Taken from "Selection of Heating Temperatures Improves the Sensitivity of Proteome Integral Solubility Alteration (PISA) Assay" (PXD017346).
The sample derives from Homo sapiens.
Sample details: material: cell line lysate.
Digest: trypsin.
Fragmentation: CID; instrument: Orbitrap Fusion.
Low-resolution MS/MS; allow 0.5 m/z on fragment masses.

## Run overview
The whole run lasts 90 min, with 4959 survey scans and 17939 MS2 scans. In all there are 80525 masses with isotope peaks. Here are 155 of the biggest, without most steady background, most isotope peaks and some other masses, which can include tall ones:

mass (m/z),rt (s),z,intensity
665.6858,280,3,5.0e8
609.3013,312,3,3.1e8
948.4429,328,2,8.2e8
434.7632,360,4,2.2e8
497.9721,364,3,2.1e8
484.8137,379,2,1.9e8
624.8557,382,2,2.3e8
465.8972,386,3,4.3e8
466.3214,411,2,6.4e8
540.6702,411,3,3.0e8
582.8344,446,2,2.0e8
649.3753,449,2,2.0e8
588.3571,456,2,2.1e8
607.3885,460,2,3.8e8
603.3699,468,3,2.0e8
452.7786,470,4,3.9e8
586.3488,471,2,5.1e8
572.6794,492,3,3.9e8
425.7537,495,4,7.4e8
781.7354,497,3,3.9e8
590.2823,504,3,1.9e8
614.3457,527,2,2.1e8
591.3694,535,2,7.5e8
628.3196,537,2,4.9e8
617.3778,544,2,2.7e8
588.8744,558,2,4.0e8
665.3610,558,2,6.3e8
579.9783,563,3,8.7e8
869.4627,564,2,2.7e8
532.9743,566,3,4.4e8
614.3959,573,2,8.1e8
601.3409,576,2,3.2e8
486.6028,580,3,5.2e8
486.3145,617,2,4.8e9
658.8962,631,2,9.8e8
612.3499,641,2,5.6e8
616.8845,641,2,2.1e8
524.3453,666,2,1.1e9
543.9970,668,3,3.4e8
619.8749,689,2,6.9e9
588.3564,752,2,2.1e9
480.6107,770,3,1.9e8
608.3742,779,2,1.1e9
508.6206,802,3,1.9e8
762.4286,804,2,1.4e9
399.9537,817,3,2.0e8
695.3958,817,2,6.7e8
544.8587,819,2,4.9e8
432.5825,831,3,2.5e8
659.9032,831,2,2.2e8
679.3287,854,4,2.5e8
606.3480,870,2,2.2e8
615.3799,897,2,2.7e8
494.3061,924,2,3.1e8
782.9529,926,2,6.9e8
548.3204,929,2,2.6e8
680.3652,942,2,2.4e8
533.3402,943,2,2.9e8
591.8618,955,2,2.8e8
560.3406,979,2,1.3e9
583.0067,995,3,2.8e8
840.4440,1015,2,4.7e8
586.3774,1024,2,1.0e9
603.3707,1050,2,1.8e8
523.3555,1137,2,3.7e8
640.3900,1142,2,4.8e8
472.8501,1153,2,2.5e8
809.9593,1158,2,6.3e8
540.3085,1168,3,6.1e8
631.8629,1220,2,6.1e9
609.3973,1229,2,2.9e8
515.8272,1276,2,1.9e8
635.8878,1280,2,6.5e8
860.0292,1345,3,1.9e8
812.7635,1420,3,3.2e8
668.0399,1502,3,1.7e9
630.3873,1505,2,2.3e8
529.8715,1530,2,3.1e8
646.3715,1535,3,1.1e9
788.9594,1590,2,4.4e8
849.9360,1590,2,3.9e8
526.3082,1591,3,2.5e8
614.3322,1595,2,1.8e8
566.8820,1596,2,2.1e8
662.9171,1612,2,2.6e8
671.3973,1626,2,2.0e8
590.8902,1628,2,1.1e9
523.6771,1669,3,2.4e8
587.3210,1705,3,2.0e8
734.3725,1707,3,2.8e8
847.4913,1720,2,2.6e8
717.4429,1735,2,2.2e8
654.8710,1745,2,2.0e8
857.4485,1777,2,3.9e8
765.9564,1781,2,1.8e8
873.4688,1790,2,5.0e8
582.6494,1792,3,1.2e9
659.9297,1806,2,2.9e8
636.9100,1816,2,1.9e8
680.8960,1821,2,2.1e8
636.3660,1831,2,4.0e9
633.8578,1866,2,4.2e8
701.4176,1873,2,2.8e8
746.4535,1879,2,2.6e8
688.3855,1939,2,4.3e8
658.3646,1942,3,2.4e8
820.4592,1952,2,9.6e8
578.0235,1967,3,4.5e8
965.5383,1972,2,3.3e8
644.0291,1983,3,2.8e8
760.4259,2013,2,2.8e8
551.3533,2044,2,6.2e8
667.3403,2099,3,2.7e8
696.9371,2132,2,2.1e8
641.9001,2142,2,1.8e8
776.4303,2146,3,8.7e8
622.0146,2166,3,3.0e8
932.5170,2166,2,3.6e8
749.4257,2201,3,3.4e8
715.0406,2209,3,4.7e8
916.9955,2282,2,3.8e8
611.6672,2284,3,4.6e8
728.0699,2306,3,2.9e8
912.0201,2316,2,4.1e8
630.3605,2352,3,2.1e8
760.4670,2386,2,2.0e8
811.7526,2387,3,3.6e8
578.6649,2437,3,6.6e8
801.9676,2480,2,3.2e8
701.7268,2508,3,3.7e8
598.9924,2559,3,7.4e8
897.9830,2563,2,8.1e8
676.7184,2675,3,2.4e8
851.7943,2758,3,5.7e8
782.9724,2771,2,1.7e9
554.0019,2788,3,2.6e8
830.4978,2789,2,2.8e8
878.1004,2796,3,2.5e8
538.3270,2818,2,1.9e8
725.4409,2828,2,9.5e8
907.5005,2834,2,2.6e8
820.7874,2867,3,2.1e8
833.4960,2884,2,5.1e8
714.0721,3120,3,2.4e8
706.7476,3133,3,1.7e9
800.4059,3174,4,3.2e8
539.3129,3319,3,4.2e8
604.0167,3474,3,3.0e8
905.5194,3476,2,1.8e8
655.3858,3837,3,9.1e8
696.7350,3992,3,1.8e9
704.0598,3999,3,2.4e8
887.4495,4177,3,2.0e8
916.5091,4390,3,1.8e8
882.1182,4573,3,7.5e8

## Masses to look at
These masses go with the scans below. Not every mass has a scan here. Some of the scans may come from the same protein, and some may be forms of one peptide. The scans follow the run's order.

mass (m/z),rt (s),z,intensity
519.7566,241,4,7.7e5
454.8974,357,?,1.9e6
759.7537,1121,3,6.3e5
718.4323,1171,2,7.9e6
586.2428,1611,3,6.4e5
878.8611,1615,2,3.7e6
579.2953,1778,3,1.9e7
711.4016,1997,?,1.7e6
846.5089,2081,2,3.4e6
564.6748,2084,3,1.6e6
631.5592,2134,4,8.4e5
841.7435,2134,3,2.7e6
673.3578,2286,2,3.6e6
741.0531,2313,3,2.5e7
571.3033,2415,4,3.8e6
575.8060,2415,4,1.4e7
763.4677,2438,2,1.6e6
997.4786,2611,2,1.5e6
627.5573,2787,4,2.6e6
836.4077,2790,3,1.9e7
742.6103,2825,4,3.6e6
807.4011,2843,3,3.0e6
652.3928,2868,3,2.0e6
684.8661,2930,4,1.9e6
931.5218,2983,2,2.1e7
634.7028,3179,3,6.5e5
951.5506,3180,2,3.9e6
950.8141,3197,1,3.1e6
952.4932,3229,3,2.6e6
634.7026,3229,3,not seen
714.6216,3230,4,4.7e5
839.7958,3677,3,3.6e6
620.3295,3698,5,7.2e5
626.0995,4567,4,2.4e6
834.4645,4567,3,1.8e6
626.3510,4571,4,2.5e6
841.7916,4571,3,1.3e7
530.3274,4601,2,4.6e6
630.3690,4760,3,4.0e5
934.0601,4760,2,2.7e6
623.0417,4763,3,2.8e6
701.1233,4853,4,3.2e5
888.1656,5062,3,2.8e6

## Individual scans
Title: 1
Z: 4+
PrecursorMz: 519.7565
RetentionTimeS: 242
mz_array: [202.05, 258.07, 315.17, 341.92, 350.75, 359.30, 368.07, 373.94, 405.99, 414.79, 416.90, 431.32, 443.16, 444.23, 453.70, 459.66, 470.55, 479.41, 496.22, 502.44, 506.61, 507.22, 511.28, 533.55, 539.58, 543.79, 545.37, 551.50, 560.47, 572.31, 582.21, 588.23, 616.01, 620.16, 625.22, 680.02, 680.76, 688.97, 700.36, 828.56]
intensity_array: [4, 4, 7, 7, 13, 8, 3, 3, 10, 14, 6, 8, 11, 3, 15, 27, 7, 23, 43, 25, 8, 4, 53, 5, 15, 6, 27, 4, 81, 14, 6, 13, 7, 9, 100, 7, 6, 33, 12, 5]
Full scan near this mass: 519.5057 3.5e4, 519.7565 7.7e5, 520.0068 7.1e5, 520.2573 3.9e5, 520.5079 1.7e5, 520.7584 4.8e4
Fragment ions: 431.32 (y5++); 560.47 (y7++); 625.22 (y8++); 688.97 (y9++); 459.66 (y9+++); 502.44 (y10+++); 545.37 (y11+++); 588.23 (y12+++); 202.05 (b2); 315.17 (b3); 443.16 (b4); 572.31 (b5); 700.36 (b6); 350.75 (b6++); 828.56 (b7); 414.79 (b7++); 479.41 (b8++); 543.79 (b9++); 359.30 (y1-NH3); 616.01 (y8-H2O++); 680.02 (y9-H2O++); 405.99 (b7-H2O++); 496.22 (y6++ or y10-H2O+++); 444.23 (b4 M+1)
Potential peptides:
1) NSLQEQQEEEEEARK[+229.1629] | 99%

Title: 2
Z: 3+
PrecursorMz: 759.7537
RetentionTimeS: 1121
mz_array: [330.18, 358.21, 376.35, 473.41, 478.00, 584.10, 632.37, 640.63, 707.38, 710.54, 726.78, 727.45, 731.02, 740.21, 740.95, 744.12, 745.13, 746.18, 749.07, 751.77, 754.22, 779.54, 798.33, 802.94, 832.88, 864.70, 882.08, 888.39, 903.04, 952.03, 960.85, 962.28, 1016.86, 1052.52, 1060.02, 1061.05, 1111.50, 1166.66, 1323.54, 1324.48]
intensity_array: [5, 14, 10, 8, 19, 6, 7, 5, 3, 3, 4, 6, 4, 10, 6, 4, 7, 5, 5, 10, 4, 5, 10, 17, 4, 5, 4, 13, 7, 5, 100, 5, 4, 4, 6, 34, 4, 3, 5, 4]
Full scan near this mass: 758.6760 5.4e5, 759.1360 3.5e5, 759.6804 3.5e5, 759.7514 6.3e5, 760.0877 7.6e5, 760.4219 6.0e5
Fragment ions: 376.35 (y1); 798.33 (y5); 478.00 (y6++); 1166.66 (y8); 584.10 (y8++); 960.85 (y14++); 358.21 (b1); 1111.50 (b7); 1323.54 (b9); 740.21 (b10++); 903.04 (y13-H2O++); 330.18 (a1); 473.41 (y10-NH3+++ or y10-H2O+++); 1324.48 (b9 M+1)
Potential peptides:
1) [+229.1629]-QPC[+57.0215]MPMHPDRPLVIK[+229.1629] | 90%

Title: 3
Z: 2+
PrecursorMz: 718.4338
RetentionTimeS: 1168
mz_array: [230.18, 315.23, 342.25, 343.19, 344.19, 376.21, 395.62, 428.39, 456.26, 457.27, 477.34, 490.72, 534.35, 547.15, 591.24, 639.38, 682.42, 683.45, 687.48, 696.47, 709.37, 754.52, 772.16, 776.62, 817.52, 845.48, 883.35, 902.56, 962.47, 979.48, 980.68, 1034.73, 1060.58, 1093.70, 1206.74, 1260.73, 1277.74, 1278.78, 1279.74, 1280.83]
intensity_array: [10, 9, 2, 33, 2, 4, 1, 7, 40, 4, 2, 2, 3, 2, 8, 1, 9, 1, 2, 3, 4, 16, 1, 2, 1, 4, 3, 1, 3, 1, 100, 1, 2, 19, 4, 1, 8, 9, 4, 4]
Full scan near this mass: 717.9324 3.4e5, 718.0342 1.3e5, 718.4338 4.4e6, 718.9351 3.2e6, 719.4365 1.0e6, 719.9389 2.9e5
Fragment ions: 376.21 (y1); 477.34 (y2); 534.35 (y3); 591.24 (y4); 754.52 (y5); 883.35 (y6); 980.68 (y7); 1093.70 (y8); 343.19 (b1); 456.26 (b2); 682.42 (b4); 845.48 (b5); 902.56 (b6); 1060.58 (b8); 962.47 (y7-H2O); 315.23 (a1); 428.39 (a2); 709.37 (prec-H2O++); 457.27 (b2 M+1); 683.45 (b4 M+1)
Potential peptides:
1) [+229.1629]-LLPEYGGTK[+229.1629] | 99%

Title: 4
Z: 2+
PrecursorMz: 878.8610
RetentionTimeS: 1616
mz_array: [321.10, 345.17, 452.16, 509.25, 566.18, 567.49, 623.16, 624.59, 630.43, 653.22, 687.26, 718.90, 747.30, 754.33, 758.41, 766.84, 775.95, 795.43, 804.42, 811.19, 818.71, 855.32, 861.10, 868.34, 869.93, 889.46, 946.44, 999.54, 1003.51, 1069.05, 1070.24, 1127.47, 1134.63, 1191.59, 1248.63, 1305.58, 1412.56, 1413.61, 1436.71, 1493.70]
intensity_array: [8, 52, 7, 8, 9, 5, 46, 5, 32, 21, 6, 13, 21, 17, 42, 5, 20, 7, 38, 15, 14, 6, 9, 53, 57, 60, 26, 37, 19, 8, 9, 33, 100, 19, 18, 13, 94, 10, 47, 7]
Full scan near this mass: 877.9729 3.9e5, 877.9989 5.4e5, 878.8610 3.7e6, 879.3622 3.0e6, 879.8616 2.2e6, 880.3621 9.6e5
Fragment ions: 321.10 (y4); 452.16 (y5); 509.25 (y6); 566.18 (y7); 623.16 (y8); 754.33 (y9); 811.19 (y10); 868.34 (y11); 999.54 (y12); 1070.24 (y13); 1127.47 (y14); 1412.56 (y17); 345.17 (b1); 630.43 (b4); 687.26 (b5); 758.41 (b6); 889.46 (b7); 946.44 (b8); 1003.51 (b9); 1134.63 (b10); 1191.59 (b11); 1248.63 (b12); 1305.58 (b13); 1436.71 (b14); 1493.70 (b15); 869.93 (prec-H2O++); 1413.61 (y17 M+1)
Potential peptides:
1) [+229.1629]-DPGMGAMGGMGGGMGGGM | 99%

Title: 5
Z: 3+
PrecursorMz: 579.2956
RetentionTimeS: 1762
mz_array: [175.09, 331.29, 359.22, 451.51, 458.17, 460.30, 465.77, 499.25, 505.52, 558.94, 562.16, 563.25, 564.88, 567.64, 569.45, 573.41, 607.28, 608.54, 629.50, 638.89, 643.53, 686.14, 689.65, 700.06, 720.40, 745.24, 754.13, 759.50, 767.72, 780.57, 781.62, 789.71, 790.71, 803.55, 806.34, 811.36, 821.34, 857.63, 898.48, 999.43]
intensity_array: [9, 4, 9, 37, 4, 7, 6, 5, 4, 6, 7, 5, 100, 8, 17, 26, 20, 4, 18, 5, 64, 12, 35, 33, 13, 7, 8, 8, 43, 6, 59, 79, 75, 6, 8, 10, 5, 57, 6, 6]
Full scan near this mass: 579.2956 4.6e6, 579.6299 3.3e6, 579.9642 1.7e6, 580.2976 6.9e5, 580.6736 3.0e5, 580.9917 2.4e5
Fragment ions: 175.09 (y1); 458.17 (y7++); 638.89 (y10++); 689.65 (y11++); 359.22 (b1); 460.30 (b2); 607.28 (b3); 720.40 (b4); 821.34 (b5); 643.53 (b9++); 700.06 (b10++); 781.62 (b11++); 811.36 (y6-NH3); 898.48 (y7-NH3); 999.43 (y8-NH3); 803.55 (b5-H2O); 558.94 (b8-H2O++); 331.29 (a1); 573.41 (prec-H2O+++)
Potential peptides:
1) [+229.1629]-ETFLTSPEELYR with a sodium ion in place of a proton (+21.982 Da) (unlocalised) | 90%

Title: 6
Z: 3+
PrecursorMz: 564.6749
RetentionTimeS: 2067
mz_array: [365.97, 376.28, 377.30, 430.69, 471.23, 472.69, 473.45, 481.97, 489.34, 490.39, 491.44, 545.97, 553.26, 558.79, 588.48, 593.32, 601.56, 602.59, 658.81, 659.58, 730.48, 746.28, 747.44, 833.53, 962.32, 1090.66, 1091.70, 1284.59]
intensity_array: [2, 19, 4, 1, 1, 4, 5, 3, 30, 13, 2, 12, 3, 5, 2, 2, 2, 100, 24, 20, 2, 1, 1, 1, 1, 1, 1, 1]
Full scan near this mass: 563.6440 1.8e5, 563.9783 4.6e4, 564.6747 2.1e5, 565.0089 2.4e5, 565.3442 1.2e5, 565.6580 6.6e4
Fragment ions: 376.28 (y1); 489.34 (y2); 365.97 (y4++); 833.53 (b7); 481.97 (b8++); 1090.66 (b9); 545.97 (b9++); 658.81 (b11++); 472.69 (b8-H2O++); 602.59 (b10++ or y3); 558.79 (prec-H2O+++); 377.30 (y1 M+1); 490.39 (y2 M+1)
Potential peptides:
1) [+229.1629]-AIGGAFSEQILK[+229.1629] | 99%

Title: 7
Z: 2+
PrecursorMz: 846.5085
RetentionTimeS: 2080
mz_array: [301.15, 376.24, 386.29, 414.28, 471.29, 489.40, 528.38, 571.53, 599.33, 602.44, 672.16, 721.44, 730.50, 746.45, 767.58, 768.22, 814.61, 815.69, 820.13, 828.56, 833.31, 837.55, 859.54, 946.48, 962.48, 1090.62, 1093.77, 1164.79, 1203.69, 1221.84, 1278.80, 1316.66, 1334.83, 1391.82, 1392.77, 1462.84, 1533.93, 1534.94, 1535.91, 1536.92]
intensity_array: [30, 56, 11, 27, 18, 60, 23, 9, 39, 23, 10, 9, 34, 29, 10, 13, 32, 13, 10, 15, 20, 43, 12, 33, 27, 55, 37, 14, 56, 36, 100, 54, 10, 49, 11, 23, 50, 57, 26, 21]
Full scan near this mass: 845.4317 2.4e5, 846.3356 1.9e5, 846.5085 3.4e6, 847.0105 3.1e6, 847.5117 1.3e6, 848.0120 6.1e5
The same neutral mass as scan 6, in a different charge state and at about the same time. Shared peaks include that scan's b9, y1 and y2.
Fragment ions: 376.24 (y1); 489.40 (y2); 602.44 (y3); 730.50 (y4); 859.54 (y5); 946.48 (y6); 1093.77 (y7); 1164.79 (y8); 1221.84 (y9); 1278.80 (y10); 1391.82 (y11); 301.15 (b1); 414.28 (b2); 471.29 (b3); 528.38 (b4); 599.33 (b5); 746.45 (b6); 962.48 (b8); 1090.62 (b9); 1203.69 (b10); 1316.66 (b11); 386.29 (a2); 837.55 (prec-H2O++); 1392.77 (y11 M+1)
Potential peptides:
1) [+229.1629]-AIGGAFSEQILK[+229.1629] | 99%

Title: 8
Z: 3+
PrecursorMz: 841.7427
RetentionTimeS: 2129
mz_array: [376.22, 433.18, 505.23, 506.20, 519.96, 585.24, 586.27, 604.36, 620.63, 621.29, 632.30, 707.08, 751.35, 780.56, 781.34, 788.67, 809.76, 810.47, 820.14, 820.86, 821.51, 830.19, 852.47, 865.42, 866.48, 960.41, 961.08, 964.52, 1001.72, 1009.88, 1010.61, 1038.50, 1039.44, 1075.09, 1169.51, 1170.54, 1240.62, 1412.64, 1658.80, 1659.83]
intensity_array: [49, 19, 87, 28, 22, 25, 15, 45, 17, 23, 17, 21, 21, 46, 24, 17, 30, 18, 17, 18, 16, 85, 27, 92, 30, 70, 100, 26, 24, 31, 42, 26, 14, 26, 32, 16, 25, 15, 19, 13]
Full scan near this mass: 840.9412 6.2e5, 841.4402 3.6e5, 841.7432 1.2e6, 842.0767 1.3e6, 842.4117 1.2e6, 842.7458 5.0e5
Fragment ions: 604.36 (y3); 751.35 (y4); 865.42 (y5); 433.18 (y5++); 964.52 (y6); 632.30 (b4); 852.47 (b6); 1038.50 (b8); 519.96 (b8++); 1169.51 (b9); 585.24 (b9++); 1240.62 (b10); 620.63 (b10++); 1412.64 (b12); 707.08 (b12++); 780.56 (b13++); 1658.80 (b14); 830.19 (b14++); 960.41 (b16++); 1009.88 (b17++); 820.86 (b14-H2O++); 376.22 (y1 or a2); 505.23 (y2 or a3); 866.48 (y5 M+1); 1039.44 (b8 M+1); 1170.54 (b9 M+1); 1659.83 (b14 M+1)
Potential peptides:
1) [+229.1629]-SSEVGYDAMAGDFVNM[+15.9949]VEK[+229.1629] | 99%

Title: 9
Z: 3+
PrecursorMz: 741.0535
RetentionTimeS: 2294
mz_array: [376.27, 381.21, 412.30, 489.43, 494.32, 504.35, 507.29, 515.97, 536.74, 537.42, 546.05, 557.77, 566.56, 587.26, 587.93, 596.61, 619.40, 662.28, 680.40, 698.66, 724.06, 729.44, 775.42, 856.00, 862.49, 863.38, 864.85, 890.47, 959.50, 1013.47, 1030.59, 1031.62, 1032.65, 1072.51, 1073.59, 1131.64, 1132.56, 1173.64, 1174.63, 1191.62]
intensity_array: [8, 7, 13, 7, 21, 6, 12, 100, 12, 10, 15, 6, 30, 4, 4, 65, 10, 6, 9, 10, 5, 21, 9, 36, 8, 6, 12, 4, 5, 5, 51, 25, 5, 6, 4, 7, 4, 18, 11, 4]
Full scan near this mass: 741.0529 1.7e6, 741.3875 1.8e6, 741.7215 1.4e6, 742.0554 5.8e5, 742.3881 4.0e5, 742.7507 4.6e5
Fragment ions: 376.27 (y1); 504.35 (y2); 619.40 (y3); 862.49 (y5); 1030.59 (y7); 515.97 (y7++); 1131.64 (y8); 566.56 (y8++); 724.06 (y11++); 864.85 (y14++); 381.21 (b1); 494.32 (b2); 662.28 (b4); 775.42 (b5); 890.47 (b6); 546.05 (b8++); 1191.62 (b9); 596.61 (b9++); 680.40 (b11++); 1013.47 (y7-NH3); 959.50 (b7-H2O); 1072.51 (b8-H2O); 536.74 (b8-H2O++); 1173.64 (b9-H2O); 587.26 (b9-H2O++); 1031.62 (y7 M+1); 1073.59 (b8-H2O M+1); 1132.56 (y8 M+1); 1174.63 (b9-H2O M+1)
Potential peptides:
1) [+229.1629]-C[+47.9847]IPALDSLTPANEDQK[+229.1629] | 90%

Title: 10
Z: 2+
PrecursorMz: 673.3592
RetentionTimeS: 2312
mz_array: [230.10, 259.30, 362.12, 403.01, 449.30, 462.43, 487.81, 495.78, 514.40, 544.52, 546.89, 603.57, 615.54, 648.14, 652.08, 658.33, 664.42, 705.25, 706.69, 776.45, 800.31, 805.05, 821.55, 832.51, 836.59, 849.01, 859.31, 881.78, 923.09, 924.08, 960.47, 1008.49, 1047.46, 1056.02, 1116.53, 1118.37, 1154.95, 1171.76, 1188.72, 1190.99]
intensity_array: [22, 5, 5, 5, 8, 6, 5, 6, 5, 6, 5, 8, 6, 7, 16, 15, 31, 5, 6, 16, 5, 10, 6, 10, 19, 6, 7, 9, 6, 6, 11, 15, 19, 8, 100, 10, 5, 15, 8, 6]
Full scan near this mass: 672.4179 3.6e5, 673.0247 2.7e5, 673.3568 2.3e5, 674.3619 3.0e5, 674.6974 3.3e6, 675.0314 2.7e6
Fragment ions: none made
Potential peptides: no peptide assigned

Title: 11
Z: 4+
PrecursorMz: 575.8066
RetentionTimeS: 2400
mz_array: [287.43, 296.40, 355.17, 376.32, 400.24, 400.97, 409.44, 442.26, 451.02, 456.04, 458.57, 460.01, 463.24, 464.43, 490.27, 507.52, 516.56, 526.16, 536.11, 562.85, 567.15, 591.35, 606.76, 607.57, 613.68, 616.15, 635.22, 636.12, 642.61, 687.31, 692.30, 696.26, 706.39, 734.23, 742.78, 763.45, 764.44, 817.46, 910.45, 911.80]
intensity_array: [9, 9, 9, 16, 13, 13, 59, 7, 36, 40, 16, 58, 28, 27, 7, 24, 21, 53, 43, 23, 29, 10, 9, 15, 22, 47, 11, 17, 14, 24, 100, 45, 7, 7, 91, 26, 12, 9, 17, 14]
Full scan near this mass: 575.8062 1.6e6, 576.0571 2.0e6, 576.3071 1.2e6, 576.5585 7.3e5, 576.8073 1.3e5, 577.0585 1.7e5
Fragment ions: 376.32 (y1); 463.24 (y2); 591.35 (y3); 296.40 (y3++); 817.46 (y5); 409.44 (y5++); 460.01 (y6++); 516.56 (y7++); 616.15 (y9++); 696.26 (y10++); 706.39 (b4); 763.45 (b5); 910.45 (b6); 635.22 (b9++); 692.30 (b10++); 742.78 (b11++); 764.44 (b5 M+1)
Potential peptides:
1) [+229.1629]-LTDFGFC[+57.0215]AQITPEQSK[+229.1629] | 99%

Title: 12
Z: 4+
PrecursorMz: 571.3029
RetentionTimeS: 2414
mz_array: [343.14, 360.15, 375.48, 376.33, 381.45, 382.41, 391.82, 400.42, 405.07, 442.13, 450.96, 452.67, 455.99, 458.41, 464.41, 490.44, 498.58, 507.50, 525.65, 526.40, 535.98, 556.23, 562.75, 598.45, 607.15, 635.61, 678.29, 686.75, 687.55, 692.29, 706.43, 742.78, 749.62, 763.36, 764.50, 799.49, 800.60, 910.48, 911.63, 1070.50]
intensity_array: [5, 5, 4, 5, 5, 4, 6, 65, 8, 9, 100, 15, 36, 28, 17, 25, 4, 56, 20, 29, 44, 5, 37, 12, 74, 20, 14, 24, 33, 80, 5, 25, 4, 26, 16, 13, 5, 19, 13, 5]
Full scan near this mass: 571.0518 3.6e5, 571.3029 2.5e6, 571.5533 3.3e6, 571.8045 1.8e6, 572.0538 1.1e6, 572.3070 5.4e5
Against scan 11, this peptide measures about 18.01 Da lighter. The peaks in common include that scan's b4, b5, b6, b9++, b10++, b11++ and y1. Moved by the same mass, divided by the ion's charge: scan 11's y5 to 799.49, y5++ to 400.42, y6++ to 450.96, y7++ to 507.50, y9++ to 607.15.
Fragment ions: 376.33 (y1); 799.49 (y5); 400.42 (y5++); 450.96 (y6++); 507.50 (y7++); 607.15 (y9++); 686.75 (y10++); 343.14 (b1); 706.43 (b4); 763.36 (b5); 910.48 (b6); 455.99 (b6++); 1070.50 (b7); 535.98 (b7++); 635.61 (b9++); 692.29 (b10++); 742.78 (b11++); 556.23 (y3-NH3); 764.50 (b5 M+1); 800.60 (y5 M+1); 911.63 (b6 M+1)
Potential peptides:
1) [+229.1629]-LTDFGFC[+57.0215]AQITPEQS[-18.0106]K[+229.1629] | 75%
2) [+229.1629]-LTDFGFC[+57.0215]AQITPE[-18.0106]QSK[+229.1629] | 10%
The site of the modification is ambiguous.

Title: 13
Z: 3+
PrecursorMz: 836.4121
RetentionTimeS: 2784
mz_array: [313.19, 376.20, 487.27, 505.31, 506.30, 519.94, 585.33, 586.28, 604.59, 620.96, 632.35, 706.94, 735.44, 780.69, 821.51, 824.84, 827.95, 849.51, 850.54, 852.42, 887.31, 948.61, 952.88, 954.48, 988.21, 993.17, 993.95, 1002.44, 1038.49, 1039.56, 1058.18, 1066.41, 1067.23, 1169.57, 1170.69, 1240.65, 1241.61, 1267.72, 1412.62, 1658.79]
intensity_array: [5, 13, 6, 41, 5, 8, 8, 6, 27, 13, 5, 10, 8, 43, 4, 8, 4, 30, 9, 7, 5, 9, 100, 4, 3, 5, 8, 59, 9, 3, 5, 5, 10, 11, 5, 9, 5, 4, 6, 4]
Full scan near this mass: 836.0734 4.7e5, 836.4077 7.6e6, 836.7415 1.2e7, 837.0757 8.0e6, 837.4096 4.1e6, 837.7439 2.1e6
Compared with scan 8, the neutral mass is about 15.99 Da lighter. The peaks in common include scan 8's b9++, b10, b10++, b12, b12++, b13++, b14 and y3. Shifted by that mass, divided by the ion's charge: scan 8's b16++ to 952.88, y5 to 849.51, y6 to 948.61.
Fragment ions: 376.20 (y1); 505.31 (y2); 604.59 (y3); 849.51 (y5); 948.61 (y6); 1267.72 (y9); 988.21 (y16++); 632.35 (b4); 852.42 (b6); 1038.49 (b8); 519.94 (b8++); 1169.57 (b9); 585.33 (b9++); 1240.65 (b10); 620.96 (b10++); 1412.62 (b12); 706.94 (b12++); 780.69 (b13++); 1658.79 (b14); 952.88 (b16++); 1002.44 (b17++); 1066.41 (b18++); 487.27 (y2-H2O); 993.17 (b17-H2O++); 506.30 (y2 M+1); 850.54 (y5 M+1); 1039.56 (b8 M+1); 1170.69 (b9 M+1); 1241.61 (b10 M+1)
Potential peptides:
1) [+229.1629]-SSEVGYDAMAGDFVNMVEK[+229.1629] | 99%

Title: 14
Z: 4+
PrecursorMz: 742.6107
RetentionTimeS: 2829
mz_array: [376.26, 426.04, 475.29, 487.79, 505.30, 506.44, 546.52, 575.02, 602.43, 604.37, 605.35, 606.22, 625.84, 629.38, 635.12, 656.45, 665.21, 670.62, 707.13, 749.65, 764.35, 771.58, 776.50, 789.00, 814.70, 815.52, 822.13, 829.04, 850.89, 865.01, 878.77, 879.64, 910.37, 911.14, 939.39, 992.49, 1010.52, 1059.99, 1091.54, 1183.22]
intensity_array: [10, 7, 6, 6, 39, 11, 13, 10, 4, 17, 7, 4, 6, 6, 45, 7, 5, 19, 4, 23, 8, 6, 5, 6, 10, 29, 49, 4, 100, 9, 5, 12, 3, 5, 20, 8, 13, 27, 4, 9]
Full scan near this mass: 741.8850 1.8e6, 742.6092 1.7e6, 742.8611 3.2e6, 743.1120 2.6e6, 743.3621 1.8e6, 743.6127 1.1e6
Fragment ions: 376.26 (y1); 505.30 (y2); 604.37 (y3); 475.29 (y6++); 635.12 (y9++); 670.62 (y10++); 771.58 (y12++); 829.04 (y13++); 910.37 (y14++); 939.39 (y15++); 602.43 (b3); 776.50 (b5); 992.49 (b7); 1091.54 (b8); 546.52 (b8++); 575.02 (b9++); 749.65 (b12++); 814.70 (b13++); 850.89 (b14++); 1059.99 (b18++); 506.44 (y2 M+1); 605.35 (y3 M+1)
Potential peptides:
1) [+229.1629]-IMQSSSEVGYDAMAGDFVN[+0.9840]MVEK[+229.1629] | 45%

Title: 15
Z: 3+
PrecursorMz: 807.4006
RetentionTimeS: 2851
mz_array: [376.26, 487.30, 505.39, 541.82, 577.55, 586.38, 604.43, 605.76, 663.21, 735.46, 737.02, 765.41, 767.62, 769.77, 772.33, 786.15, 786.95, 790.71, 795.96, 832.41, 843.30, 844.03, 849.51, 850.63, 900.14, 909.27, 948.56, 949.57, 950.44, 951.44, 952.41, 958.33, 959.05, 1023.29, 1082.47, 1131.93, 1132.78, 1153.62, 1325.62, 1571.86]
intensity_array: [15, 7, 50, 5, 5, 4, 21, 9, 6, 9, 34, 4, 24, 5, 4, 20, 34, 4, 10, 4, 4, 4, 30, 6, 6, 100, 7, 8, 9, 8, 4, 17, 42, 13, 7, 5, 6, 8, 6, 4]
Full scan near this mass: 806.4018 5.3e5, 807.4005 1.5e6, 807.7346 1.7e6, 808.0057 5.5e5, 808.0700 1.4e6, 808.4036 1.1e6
Against scan 13, this peptide measures about 87.03 Da lighter. Shared peaks include scan 13's y1, y2, y3, y5 and y6. Moved by the same mass, divided by the ion's charge: scan 13's b6 to 765.41 (b5 here), b9 to 1082.47 (b8 here), b9++ to 541.82 (b8++ here), b10 to 1153.62 (b9 here), b10++ to 577.55 (b9++ here).
Fragment ions: 376.26 (y1); 505.39 (y2); 604.43 (y3); 735.46 (y4); 849.51 (y5); 948.56 (y6); 765.41 (b5); 1082.47 (b8); 541.82 (b8++); 1153.62 (b9); 577.55 (b9++); 1325.62 (b11); 663.21 (b11++); 737.02 (b12++); 1571.86 (b13); 786.15 (b13++); 843.30 (b14++); 909.27 (b15++); 958.33 (b16++); 1023.29 (b17++); 487.30 (y2-H2O); 586.38 (y3-H2O); 832.41 (y5-NH3); 900.14 (b15-H2O++); 949.57 (b16-H2O++); 605.76 (b10++ or y8++); 850.63 (y5 M+1)
Potential peptides:
1) [+229.1629]-SEVGYDAMAGDFVNMVEK[+229.1629] | 99%

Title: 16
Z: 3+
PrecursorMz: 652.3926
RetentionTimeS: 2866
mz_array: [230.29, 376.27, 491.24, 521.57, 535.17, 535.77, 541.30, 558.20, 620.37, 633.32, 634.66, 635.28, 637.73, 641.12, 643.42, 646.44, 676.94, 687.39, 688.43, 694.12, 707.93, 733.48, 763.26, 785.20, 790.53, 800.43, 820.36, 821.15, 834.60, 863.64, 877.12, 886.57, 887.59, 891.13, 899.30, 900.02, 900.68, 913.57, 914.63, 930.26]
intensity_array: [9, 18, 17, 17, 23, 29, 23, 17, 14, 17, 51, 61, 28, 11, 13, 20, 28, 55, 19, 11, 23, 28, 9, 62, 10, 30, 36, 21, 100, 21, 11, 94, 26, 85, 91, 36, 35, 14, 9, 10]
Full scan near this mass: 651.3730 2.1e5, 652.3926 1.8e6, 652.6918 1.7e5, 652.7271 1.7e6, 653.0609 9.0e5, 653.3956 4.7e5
Fragment ions: 541.30 (y5); 688.43 (y6); 886.57 (y8); 635.28 (y11++); 820.36 (y14++); 558.20 (b3); 687.39 (b4); 800.43 (b5); 913.57 (b6); 535.77 (b7++); 707.93 (b10++); 785.20 (b12++); 834.60 (b13++); 891.13 (b14++); 646.44 (prec-H2O+++); 887.59 (y8 M+1); 914.63 (b6 M+1)
Potential peptides:
1) [+229.1629]-SLQELLRPTFPGVIR | 99%

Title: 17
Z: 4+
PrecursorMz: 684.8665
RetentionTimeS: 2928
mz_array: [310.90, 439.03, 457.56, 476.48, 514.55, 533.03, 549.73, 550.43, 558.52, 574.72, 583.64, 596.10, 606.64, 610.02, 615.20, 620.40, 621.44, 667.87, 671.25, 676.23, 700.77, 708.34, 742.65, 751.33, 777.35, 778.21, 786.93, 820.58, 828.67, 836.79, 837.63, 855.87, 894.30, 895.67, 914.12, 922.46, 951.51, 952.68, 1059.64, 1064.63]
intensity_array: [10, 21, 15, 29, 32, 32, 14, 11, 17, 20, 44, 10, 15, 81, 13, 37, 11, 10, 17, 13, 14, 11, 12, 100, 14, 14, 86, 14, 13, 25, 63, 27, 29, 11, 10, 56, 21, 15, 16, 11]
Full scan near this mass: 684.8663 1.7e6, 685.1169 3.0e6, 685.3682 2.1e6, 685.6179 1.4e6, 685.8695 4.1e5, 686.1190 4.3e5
Fragment ions: 620.40 (y3); 310.90 (y3++); 457.56 (y6++); 514.55 (y7++); 606.64 (y9++); 751.33 (y11++); 836.79 (y13++); 558.52 (y13+++); 596.10 (y14+++); 922.46 (y15++); 615.20 (y15+++); 708.34 (b4); 894.30 (b6); 951.51 (b7); 1064.63 (b8); 533.03 (b8++); 855.87 (b14++); 610.02 (b10-H2O++); 671.25 (y10++ or y17-H2O+++); 777.35 (b5-H2O or y12-H2O++); 621.44 (y3 M+1); 952.68 (b7 M+1)
Potential peptides:
1) [+229.1629]-SDIYSVGITAC[+57.0215]ELANGHVPFK[+229.1629] | 99%

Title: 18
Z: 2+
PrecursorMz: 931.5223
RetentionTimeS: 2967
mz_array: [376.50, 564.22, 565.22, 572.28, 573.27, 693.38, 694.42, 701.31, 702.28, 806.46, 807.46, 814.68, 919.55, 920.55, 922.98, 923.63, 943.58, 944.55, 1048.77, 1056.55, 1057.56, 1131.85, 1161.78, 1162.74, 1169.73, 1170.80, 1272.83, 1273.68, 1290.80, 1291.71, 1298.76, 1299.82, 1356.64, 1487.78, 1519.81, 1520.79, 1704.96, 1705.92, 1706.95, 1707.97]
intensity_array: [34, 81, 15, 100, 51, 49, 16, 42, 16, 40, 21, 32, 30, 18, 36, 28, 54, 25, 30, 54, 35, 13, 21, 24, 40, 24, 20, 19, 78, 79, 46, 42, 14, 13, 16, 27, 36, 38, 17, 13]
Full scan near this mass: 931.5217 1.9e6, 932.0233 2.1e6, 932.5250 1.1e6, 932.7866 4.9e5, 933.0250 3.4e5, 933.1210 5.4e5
Fragment ions: 376.50 (y1); 564.22 (y3); 693.38 (y4); 806.46 (y5); 919.55 (y6); 1048.77 (y7); 1161.78 (y8); 1290.80 (y9); 1519.81 (y11); 572.28 (b3); 701.31 (b4); 814.68 (b5); 943.58 (b6); 1056.55 (b7); 1169.73 (b8); 1298.76 (b9); 1272.83 (y9-H2O); 922.98 (prec-H2O++); 565.22 (y3 M+1); 694.42 (y4 M+1); 702.28 (b4 M+1); 807.46 (y5 M+1); 920.55 (y6 M+1); 944.55 (b6 M+1); 1057.56 (b7 M+1); 1170.80 (b8 M+1); 1273.68 (y9-H2O M+1); 1291.71 (y9 M+1); 1299.82 (b9 M+1)
Potential peptides:
1) [+229.1629]-LNDELEIIEGMK[+229.1629] | 99%

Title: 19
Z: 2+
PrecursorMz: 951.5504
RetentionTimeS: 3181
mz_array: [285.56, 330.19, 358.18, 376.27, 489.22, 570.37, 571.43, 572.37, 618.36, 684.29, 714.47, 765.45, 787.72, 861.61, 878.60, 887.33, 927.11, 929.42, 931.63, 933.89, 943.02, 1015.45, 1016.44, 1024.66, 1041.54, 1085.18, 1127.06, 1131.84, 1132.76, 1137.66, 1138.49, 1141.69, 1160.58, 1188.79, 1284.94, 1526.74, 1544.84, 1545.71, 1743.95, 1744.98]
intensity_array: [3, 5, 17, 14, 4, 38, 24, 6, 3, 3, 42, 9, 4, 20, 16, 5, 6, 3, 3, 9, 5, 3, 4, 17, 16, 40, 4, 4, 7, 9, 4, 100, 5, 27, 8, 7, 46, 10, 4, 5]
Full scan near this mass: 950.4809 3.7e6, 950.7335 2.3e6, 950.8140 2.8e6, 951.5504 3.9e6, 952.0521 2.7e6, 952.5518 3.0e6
Fragment ions: 376.27 (y1); 489.22 (y2); 714.47 (y4); 861.61 (y5); 1024.66 (y6); 1137.66 (y7); 1284.94 (y8); 1544.84 (y10); 358.18 (b1); 618.36 (b3); 765.45 (b4); 878.60 (b5); 1041.54 (b6); 1188.79 (b7); 1526.74 (b10); 330.19 (a1); 1160.58 (a7); 1138.49 (y7 M+1); 1545.71 (y10 M+1)
Potential peptides:
1) [+229.1629]-QPYFIYFPQIK[+229.1629] | 99%

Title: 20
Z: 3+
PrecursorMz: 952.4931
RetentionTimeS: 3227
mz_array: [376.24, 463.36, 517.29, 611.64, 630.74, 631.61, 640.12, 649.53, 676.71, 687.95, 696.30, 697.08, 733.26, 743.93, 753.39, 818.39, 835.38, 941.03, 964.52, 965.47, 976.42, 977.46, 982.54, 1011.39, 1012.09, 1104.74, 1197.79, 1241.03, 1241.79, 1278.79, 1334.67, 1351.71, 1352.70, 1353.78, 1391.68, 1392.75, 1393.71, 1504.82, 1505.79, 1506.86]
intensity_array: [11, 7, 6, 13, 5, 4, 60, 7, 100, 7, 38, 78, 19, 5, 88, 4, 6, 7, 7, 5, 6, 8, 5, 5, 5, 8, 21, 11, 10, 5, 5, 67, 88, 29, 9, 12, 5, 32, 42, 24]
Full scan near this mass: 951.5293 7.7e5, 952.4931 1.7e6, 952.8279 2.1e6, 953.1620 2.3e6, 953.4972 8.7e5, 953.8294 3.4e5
Fragment ions: 463.36 (y2); 649.53 (y4); 835.38 (y5); 982.54 (y6); 1351.71 (y10); 676.71 (y10++); 733.26 (y11++); 611.64 (b9++); 1278.79 (b10); 640.12 (b10++); 1391.68 (b11); 696.30 (b11++); 1504.82 (b12); 753.39 (b12++); 1241.03 (b21++); 1334.67 (y10-NH3); 743.93 (b12-H2O++); 376.24 (y1 or a2)
Potential peptides:
1) [+229.1629]-SSLSC[+57.0215]SLQEGLIPGSQFWDASK[+229.1629] | 99%

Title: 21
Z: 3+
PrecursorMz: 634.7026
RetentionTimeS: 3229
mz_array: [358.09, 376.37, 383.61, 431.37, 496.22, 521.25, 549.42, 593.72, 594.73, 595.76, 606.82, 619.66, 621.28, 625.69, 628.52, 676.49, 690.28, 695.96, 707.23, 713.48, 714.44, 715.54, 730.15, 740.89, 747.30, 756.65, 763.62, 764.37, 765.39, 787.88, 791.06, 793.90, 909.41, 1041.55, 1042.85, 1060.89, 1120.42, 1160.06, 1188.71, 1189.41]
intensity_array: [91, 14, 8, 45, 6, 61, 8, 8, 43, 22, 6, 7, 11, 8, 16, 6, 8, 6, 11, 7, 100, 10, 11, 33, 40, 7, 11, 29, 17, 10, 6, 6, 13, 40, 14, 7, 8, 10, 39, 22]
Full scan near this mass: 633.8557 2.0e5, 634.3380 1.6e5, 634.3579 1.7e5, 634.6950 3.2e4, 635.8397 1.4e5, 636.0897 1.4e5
Same neutral mass as scan 19, at another charge. Shared peaks include that scan's b6, b7, y1 and y4.
Fragment ions: 376.37 (y1); 714.44 (y4); 431.37 (y5++); 1041.55 (b6); 521.25 (b6++); 1188.71 (b7); 594.73 (b7++); 707.23 (b9++); 747.30 (b4-H2O); 764.37 (b10++ or y10-NH3++); 715.54 (y4 M+1)
Potential peptides:
1) [+229.1629]-QPYFIYFPQIK[+229.1629] | 99%

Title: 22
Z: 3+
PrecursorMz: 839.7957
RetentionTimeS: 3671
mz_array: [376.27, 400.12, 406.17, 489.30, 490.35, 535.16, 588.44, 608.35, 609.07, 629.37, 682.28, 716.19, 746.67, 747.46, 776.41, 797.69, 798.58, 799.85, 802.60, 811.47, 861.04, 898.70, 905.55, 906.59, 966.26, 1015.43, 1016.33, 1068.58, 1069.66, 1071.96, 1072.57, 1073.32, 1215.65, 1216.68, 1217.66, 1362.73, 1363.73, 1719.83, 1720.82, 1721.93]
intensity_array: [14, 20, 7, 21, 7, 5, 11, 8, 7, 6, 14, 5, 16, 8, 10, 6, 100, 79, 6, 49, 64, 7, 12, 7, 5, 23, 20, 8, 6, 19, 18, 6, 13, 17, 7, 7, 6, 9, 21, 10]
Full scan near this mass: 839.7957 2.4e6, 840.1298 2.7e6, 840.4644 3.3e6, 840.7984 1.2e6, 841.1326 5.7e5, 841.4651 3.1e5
Fragment ions: 376.27 (y1); 489.30 (y2); 588.44 (y3); 798.58 (y5); 400.12 (y5++); 629.37 (b4); 776.41 (b5); 905.55 (b6); 1068.58 (b7); 1215.65 (b8); 608.35 (b8++); 1362.73 (b9); 682.28 (b9++); 746.67 (b10++); 1719.83 (b12); 1015.43 (b15++); 1071.96 (b16++); 490.35 (y2 M+1); 906.59 (b6 M+1); 1069.66 (b7 M+1); 1363.73 (b9 M+1)
Potential peptides:
1) [+229.1629]-ANITFEYM[+15.9949]FEEVPIVIK[+229.1629] | 99%

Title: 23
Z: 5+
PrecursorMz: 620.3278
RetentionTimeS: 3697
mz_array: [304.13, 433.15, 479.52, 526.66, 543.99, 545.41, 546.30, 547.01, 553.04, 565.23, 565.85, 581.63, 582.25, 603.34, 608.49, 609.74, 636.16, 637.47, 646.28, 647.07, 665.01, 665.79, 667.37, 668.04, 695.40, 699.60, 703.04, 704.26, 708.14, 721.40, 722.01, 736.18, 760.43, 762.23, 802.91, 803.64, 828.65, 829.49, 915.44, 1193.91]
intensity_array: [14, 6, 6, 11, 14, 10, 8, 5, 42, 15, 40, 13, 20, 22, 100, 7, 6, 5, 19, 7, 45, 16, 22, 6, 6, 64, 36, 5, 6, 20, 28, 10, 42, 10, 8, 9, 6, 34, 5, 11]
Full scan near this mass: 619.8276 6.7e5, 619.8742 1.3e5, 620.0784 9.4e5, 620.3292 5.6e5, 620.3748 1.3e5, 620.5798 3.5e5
Fragment ions: 304.13 (y2); 433.15 (y3); 582.25 (y9++); 703.04 (y11++); 760.43 (y12++); 553.04 (y13+++); 479.52 (b4++); 543.99 (b5++); 608.49 (b6++); 665.01 (b7++); 603.34 (b11+++); 637.47 (y10-H2O++); 646.28 (y10++ or b12+++); 721.40 (b8++ or b14-H2O+++)
Potential peptides:
1) [+229.1629]-K[+229.1629]QELEEILHDLESRVEEEEER | 99%

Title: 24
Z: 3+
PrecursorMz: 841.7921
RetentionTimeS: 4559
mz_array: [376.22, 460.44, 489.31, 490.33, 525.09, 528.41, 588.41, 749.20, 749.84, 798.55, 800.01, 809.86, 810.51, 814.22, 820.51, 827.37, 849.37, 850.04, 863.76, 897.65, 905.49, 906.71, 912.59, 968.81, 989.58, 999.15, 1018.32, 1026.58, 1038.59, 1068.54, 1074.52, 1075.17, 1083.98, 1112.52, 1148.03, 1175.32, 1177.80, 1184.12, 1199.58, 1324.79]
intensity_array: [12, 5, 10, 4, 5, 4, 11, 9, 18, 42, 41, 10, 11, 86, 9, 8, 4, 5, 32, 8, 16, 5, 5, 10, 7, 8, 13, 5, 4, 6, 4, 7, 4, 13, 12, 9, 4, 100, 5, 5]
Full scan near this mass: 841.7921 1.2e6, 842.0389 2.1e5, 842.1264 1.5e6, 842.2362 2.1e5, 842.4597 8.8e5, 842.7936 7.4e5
Compared with scan 22, this peptide measures about 5.99 Da heavier. The peaks in common include that scan's b6, b7, y1, y2, y3 and y5. Moved by the same mass, divided by the ion's charge: scan 22's b10++ to 749.84, b15++ to 1018.32, b16++ to 1074.52.
Fragment ions: 376.22 (y1); 489.31 (y2); 588.41 (y3); 798.55 (y5); 897.65 (y6); 1026.58 (y7); 1177.80 (y8); 1324.79 (y9); 809.86 (y11++); 1112.52 (y16++); 528.41 (b3); 905.49 (b6); 1068.54 (b7); 1199.58 (b8); 749.84 (b10++); 814.22 (b11++); 863.76 (b12++); 968.81 (b14++); 1018.32 (b15++); 1074.52 (b16++); 989.58 (y14-H2O++); 490.33 (y2 M+1)
Potential peptides:
1) [+229.1629]-ANITFEYMFEEVPIVIK[+229.1629] plus a sodium ion in place of a proton (+21.982 Da), site not determined | 90%

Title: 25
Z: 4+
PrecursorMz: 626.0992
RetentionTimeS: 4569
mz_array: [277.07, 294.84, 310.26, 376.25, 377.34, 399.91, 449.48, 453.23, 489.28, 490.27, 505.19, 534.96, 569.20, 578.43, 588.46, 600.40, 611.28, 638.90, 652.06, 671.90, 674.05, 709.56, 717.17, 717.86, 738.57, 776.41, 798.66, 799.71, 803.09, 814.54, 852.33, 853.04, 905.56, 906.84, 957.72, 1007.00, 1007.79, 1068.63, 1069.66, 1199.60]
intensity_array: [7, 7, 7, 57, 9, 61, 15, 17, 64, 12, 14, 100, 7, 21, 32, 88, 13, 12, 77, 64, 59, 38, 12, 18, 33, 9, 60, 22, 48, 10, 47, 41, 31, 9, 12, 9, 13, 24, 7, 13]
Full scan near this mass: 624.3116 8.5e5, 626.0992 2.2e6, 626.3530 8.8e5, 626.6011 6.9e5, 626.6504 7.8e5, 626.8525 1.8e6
Compared with scan 22, the neutral mass is about 16.00 Da lighter. The peaks in common include that scan's b5, b6, b7, y1, y2, y3, y5 and y5++. Shifted by that mass, divided by the ion's charge: that scan's b8 to 1199.60, b8++ to 600.40, b9++ to 674.05, b10++ to 738.57, b15++ to 1007.00.
Fragment ions: 376.25 (y1); 489.28 (y2); 588.46 (y3); 294.84 (y3++); 798.66 (y5); 399.91 (y5++); 449.48 (y6++); 578.43 (y8++); 652.06 (y9++); 717.86 (y10++); 776.41 (b5); 905.56 (b6); 453.23 (b6++); 1068.63 (b7); 534.96 (b7++); 1199.60 (b8); 600.40 (b8++); 674.05 (b9++); 738.57 (b10++); 803.09 (b11++); 852.33 (b12++); 957.72 (b14++); 1007.00 (b15++); 569.20 (y8-H2O++); 611.28 (b4-H2O); 377.34 (y1 M+1); 490.27 (y2 M+1); 799.71 (y5 M+1); 1069.66 (b7 M+1)
Potential peptides:
1) [+229.1629]-ANITFEYMFEEVPIVIK[+229.1629] | 99%

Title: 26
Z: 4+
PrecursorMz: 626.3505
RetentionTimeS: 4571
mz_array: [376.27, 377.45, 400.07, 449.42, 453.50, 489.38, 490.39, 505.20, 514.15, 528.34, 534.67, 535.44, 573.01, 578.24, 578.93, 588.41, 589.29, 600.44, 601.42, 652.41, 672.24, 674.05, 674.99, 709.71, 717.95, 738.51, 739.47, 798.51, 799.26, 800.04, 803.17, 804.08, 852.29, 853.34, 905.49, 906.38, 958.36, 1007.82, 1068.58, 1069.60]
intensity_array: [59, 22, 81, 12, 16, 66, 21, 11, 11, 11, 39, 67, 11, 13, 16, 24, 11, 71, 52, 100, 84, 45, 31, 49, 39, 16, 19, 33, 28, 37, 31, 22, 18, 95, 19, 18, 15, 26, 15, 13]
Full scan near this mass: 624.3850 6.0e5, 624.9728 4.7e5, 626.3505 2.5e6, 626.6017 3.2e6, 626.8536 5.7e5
Fragment ions: 376.27 (y1); 489.38 (y2); 588.41 (y3); 798.51 (y5); 449.42 (y6++); 578.24 (y8++); 528.34 (b3); 905.49 (b6); 1068.58 (b7); 600.44 (b8++); 674.05 (b9++); 738.51 (b10++); 803.17 (b11++); 852.29 (b12++); 490.39 (y2 M+1); 589.29 (y3 M+1); 1069.60 (b7 M+1)
Potential peptides:
1) [+229.1629]-ANITFEYMFEEVPIVIK[+229.1629] via the M+1 peak | 99%

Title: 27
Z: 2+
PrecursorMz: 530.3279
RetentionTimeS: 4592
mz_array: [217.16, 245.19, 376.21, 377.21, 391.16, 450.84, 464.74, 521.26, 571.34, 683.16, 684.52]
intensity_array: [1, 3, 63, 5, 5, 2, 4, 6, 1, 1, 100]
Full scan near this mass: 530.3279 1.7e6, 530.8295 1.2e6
Fragment ions: 376.21 (y3); 571.34 (b3); 684.52 (b4); 521.26 (prec-H2O++); 377.21 (y3 M+1)
Potential peptides:
1) [+229.1629]-MPIIPFL | 70%

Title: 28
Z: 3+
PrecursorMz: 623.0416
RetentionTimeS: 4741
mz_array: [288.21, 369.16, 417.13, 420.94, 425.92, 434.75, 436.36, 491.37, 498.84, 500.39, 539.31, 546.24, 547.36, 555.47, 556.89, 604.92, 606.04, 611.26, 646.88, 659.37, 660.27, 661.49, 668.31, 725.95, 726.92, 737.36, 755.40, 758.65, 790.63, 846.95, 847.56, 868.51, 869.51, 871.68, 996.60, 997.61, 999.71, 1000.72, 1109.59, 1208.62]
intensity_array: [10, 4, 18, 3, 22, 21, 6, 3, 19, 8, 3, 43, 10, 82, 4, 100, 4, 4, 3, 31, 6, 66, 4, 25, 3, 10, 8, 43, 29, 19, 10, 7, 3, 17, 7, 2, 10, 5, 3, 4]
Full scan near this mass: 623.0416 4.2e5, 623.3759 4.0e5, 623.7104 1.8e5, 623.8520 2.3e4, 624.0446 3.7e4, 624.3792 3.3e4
Fragment ions: 288.21 (y2); 417.13 (y3); 546.24 (y4); 659.37 (y5); 758.65 (y6); 871.68 (y7); 436.36 (y7++); 999.71 (y8); 500.39 (y8++); 556.89 (y9++); 539.31 (b3); 668.31 (b4); 755.40 (b5); 868.51 (b6); 434.75 (b6++); 996.60 (b7); 498.84 (b7++); 1109.59 (b8); 555.47 (b8++); 1208.62 (b9); 604.92 (b9++); 661.49 (b10++); 725.95 (b11++); 790.63 (b12++); 846.95 (b13++); 491.37 (y8-H2O++); 737.36 (b5-H2O); 547.36 (y4 M+1); 660.27 (y5 M+1); 869.51 (b6 M+1); 997.61 (b7 M+1); 1000.72 (y8 M+1)
Potential peptides:
1) [+229.1629]-LPVESIQIVLEELR | 99%

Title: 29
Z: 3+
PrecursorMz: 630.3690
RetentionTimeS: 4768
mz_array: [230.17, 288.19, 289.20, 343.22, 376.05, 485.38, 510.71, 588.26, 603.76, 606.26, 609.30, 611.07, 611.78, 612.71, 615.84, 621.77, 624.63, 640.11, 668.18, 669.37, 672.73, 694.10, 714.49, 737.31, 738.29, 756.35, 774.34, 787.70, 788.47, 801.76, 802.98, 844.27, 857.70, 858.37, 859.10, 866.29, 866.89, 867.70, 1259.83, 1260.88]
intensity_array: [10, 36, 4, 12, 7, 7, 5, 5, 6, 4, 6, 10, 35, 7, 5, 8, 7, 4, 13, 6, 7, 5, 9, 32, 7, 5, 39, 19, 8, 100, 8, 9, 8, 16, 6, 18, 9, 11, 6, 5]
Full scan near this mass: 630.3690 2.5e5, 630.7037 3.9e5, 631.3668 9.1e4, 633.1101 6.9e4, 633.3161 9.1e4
Fragment ions: none made
Potential peptides: unassigned

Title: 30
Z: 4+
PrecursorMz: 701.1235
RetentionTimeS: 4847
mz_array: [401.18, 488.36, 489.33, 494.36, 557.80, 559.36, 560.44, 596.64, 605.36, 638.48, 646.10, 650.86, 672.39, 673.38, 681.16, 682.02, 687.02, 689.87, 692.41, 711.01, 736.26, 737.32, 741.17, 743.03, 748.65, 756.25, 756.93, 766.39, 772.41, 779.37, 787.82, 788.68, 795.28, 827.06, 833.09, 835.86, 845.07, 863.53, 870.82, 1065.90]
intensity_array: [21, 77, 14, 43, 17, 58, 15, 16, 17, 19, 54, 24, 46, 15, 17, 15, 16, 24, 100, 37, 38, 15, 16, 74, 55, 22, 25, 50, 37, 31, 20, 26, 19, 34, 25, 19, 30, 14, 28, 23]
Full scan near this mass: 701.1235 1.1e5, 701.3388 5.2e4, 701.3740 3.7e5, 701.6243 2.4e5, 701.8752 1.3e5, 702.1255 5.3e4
Fragment ions: 401.18 (y3); 488.36 (y4); 559.36 (y5); 672.39 (y6); 557.80 (y10++); 756.25 (y14++); 863.53 (y16++); 605.36 (b3); 736.26 (b4); 787.82 (b13++); 1065.90 (b18++); 489.33 (y4 M+1); 560.44 (y5 M+1); 673.38 (y6 M+1); 737.32 (b4 M+1)
Potential peptides:
1) [+229.1629]-YPDMPTAADVVNALDQQALASILR | 90%

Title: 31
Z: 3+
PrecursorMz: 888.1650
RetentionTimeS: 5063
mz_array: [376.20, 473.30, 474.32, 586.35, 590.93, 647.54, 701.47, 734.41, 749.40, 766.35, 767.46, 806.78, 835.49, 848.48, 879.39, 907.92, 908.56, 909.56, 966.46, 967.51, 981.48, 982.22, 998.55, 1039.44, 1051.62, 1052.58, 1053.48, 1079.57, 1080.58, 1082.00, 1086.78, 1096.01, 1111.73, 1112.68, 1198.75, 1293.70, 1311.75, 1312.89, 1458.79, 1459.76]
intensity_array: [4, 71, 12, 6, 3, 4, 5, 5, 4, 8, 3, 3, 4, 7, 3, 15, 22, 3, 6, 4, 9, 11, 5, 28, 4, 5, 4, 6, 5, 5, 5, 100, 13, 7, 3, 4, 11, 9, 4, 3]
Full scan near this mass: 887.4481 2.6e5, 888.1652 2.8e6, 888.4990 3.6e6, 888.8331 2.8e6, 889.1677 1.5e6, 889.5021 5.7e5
Fragment ions: 376.20 (y1); 473.30 (y2); 586.35 (y3); 701.47 (y4); 848.48 (y5); 734.41 (b4); 835.49 (b5); 998.55 (b6); 1111.73 (b7); 1198.75 (b8); 1311.75 (b9); 1458.79 (b10); 907.92 (b13++); 981.48 (b14++); 1039.44 (b15++); 1096.01 (b16++); 1293.70 (b9-H2O); 647.54 (b9-H2O++); 1086.78 (b16-H2O++); 474.32 (y2 M+1); 1112.68 (b7 M+1); 1312.89 (b9 M+1); 1459.76 (b10 M+1)
Potential peptides:
1) [+229.1629]-LDYITYLSIFDQLFDIPK[+229.1629] | 99%

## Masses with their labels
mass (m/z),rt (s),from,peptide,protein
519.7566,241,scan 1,NSLQEQQEEEEEARK[+229.1629],MYH10
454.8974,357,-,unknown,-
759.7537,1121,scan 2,[+229.1629]-QPC[+57.0215]MPMHPDRPLVIK[+229.1629],STAT3
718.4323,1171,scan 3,[+229.1629]-LLPEYGGTK[+229.1629],HSPE1
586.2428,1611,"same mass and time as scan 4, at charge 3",[+229.1629]-DPGMGAMGGMGGGMGGGM,HSPD1
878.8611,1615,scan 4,[+229.1629]-DPGMGAMGGMGGGMGGGM,HSPD1
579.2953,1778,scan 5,[+229.1629]-ETFLTSPEELYR + a sodium ion in place of a proton (+21.982 Da) (site open),AHSA1
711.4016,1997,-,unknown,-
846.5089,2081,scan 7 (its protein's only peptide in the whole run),[+229.1629]-AIGGAFSEQILK[+229.1629],ME1 (rests on one peptide)
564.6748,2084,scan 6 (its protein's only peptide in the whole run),[+229.1629]-AIGGAFSEQILK[+229.1629],ME1 (rests on one peptide)
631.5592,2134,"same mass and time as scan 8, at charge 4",[+229.1629]-SSEVGYDAMAGDFVNM[+15.9949]VEK[+229.1629],HSPD1
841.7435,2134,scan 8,[+229.1629]-SSEVGYDAMAGDFVNM[+15.9949]VEK[+229.1629],HSPD1
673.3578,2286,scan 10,unknown,-
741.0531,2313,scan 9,[+229.1629]-C[+47.9847]IPALDSLTPANEDQK[+229.1629],HSPD1
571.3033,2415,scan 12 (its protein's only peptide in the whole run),[+229.1629]-LTDFGFC[+57.0215]AQITPEQS[-18.0106]K[+229.1629] (site uncertain),PAK2 (or a close relative) (rests on one peptide)
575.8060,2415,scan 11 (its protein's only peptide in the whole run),[+229.1629]-LTDFGFC[+57.0215]AQITPEQSK[+229.1629],PAK2 (or a close relative) (rests on one peptide)
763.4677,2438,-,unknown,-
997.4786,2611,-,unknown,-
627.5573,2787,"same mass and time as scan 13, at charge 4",[+229.1629]-SSEVGYDAMAGDFVNMVEK[+229.1629],HSPD1
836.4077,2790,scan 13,[+229.1629]-SSEVGYDAMAGDFVNMVEK[+229.1629],HSPD1
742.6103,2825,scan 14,[+229.1629]-IMQSSSEVGYDAMAGDFVN[+0.9840]MVEK[+229.1629] (only a guess),"HSPD1, if the peptide is right"
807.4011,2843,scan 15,[+229.1629]-SEVGYDAMAGDFVNMVEK[+229.1629],HSPD1
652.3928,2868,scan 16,[+229.1629]-SLQELLRPTFPGVIR,UGGT1
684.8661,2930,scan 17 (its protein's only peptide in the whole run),[+229.1629]-SDIYSVGITAC[+57.0215]ELANGHVPFK[+229.1629],STRADA (rests on one peptide)
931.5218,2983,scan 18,[+229.1629]-LNDELEIIEGMK[+229.1629],HSPD1
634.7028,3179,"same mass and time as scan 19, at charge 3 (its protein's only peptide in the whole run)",[+229.1629]-QPYFIYFPQIK[+229.1629],HMCES (rests on one peptide)
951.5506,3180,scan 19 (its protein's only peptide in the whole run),[+229.1629]-QPYFIYFPQIK[+229.1629],HMCES (rests on one peptide)
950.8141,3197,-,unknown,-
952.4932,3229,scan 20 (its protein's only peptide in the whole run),[+229.1629]-SSLSC[+57.0215]SLQEGLIPGSQFWDASK[+229.1629],MSH6 (rests on one peptide)
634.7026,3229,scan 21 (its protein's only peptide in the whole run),[+229.1629]-QPYFIYFPQIK[+229.1629],HMCES (rests on one peptide)
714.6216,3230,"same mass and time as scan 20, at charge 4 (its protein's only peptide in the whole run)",[+229.1629]-SSLSC[+57.0215]SLQEGLIPGSQFWDASK[+229.1629],MSH6 (rests on one peptide)
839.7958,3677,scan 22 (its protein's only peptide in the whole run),[+229.1629]-ANITFEYM[+15.9949]FEEVPIVIK[+229.1629],EIF3H (rests on one peptide)
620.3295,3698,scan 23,[+229.1629]-K[+229.1629]QELEEILHDLESRVEEEEER,MYH10
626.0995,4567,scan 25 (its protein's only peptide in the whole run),[+229.1629]-ANITFEYMFEEVPIVIK[+229.1629],EIF3H (rests on one peptide)
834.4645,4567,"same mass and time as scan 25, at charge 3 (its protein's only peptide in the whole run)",[+229.1629]-ANITFEYMFEEVPIVIK[+229.1629],EIF3H (rests on one peptide)
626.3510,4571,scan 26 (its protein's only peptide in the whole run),[+229.1629]-ANITFEYMFEEVPIVIK[+229.1629] via the M+1 peak,EIF3H (rests on one peptide)
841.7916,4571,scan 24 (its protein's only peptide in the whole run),[+229.1629]-ANITFEYMFEEVPIVIK[+229.1629] with a sodium ion in place of a proton (+21.982 Da); the site is not settled,EIF3H (rests on one peptide)
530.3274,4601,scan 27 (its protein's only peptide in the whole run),[+229.1629]-MPIIPFL (uncertain),"TECR, if the peptide is right (rests on one peptide)"
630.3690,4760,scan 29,unknown,-
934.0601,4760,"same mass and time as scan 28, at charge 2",[+229.1629]-LPVESIQIVLEELR,VPS25
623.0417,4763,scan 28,[+229.1629]-LPVESIQIVLEELR,VPS25
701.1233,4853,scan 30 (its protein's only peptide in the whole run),[+229.1629]-YPDMPTAADVVNALDQQALASILR,METTL15 (rests on one peptide)
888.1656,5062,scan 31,[+229.1629]-LDYITYLSIFDQLFDIPK[+229.1629],SF3A3

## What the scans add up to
- Scans 1 and 23: 2 peptides of Myosin-10 (MYH10, P35580). These scans cover residues 917-937 and 1346-1360 of its 1976 residues.
- Scans 4, 8, 9, 13, 15 and 18: 5 peptides of 60 kDa heat shock protein, mitochondrial (HSPD1, P10809). These scans cover residues 207-218, 447-462, 498-516 and 555-572 of its 573 residues. Scan 14 may belong here too.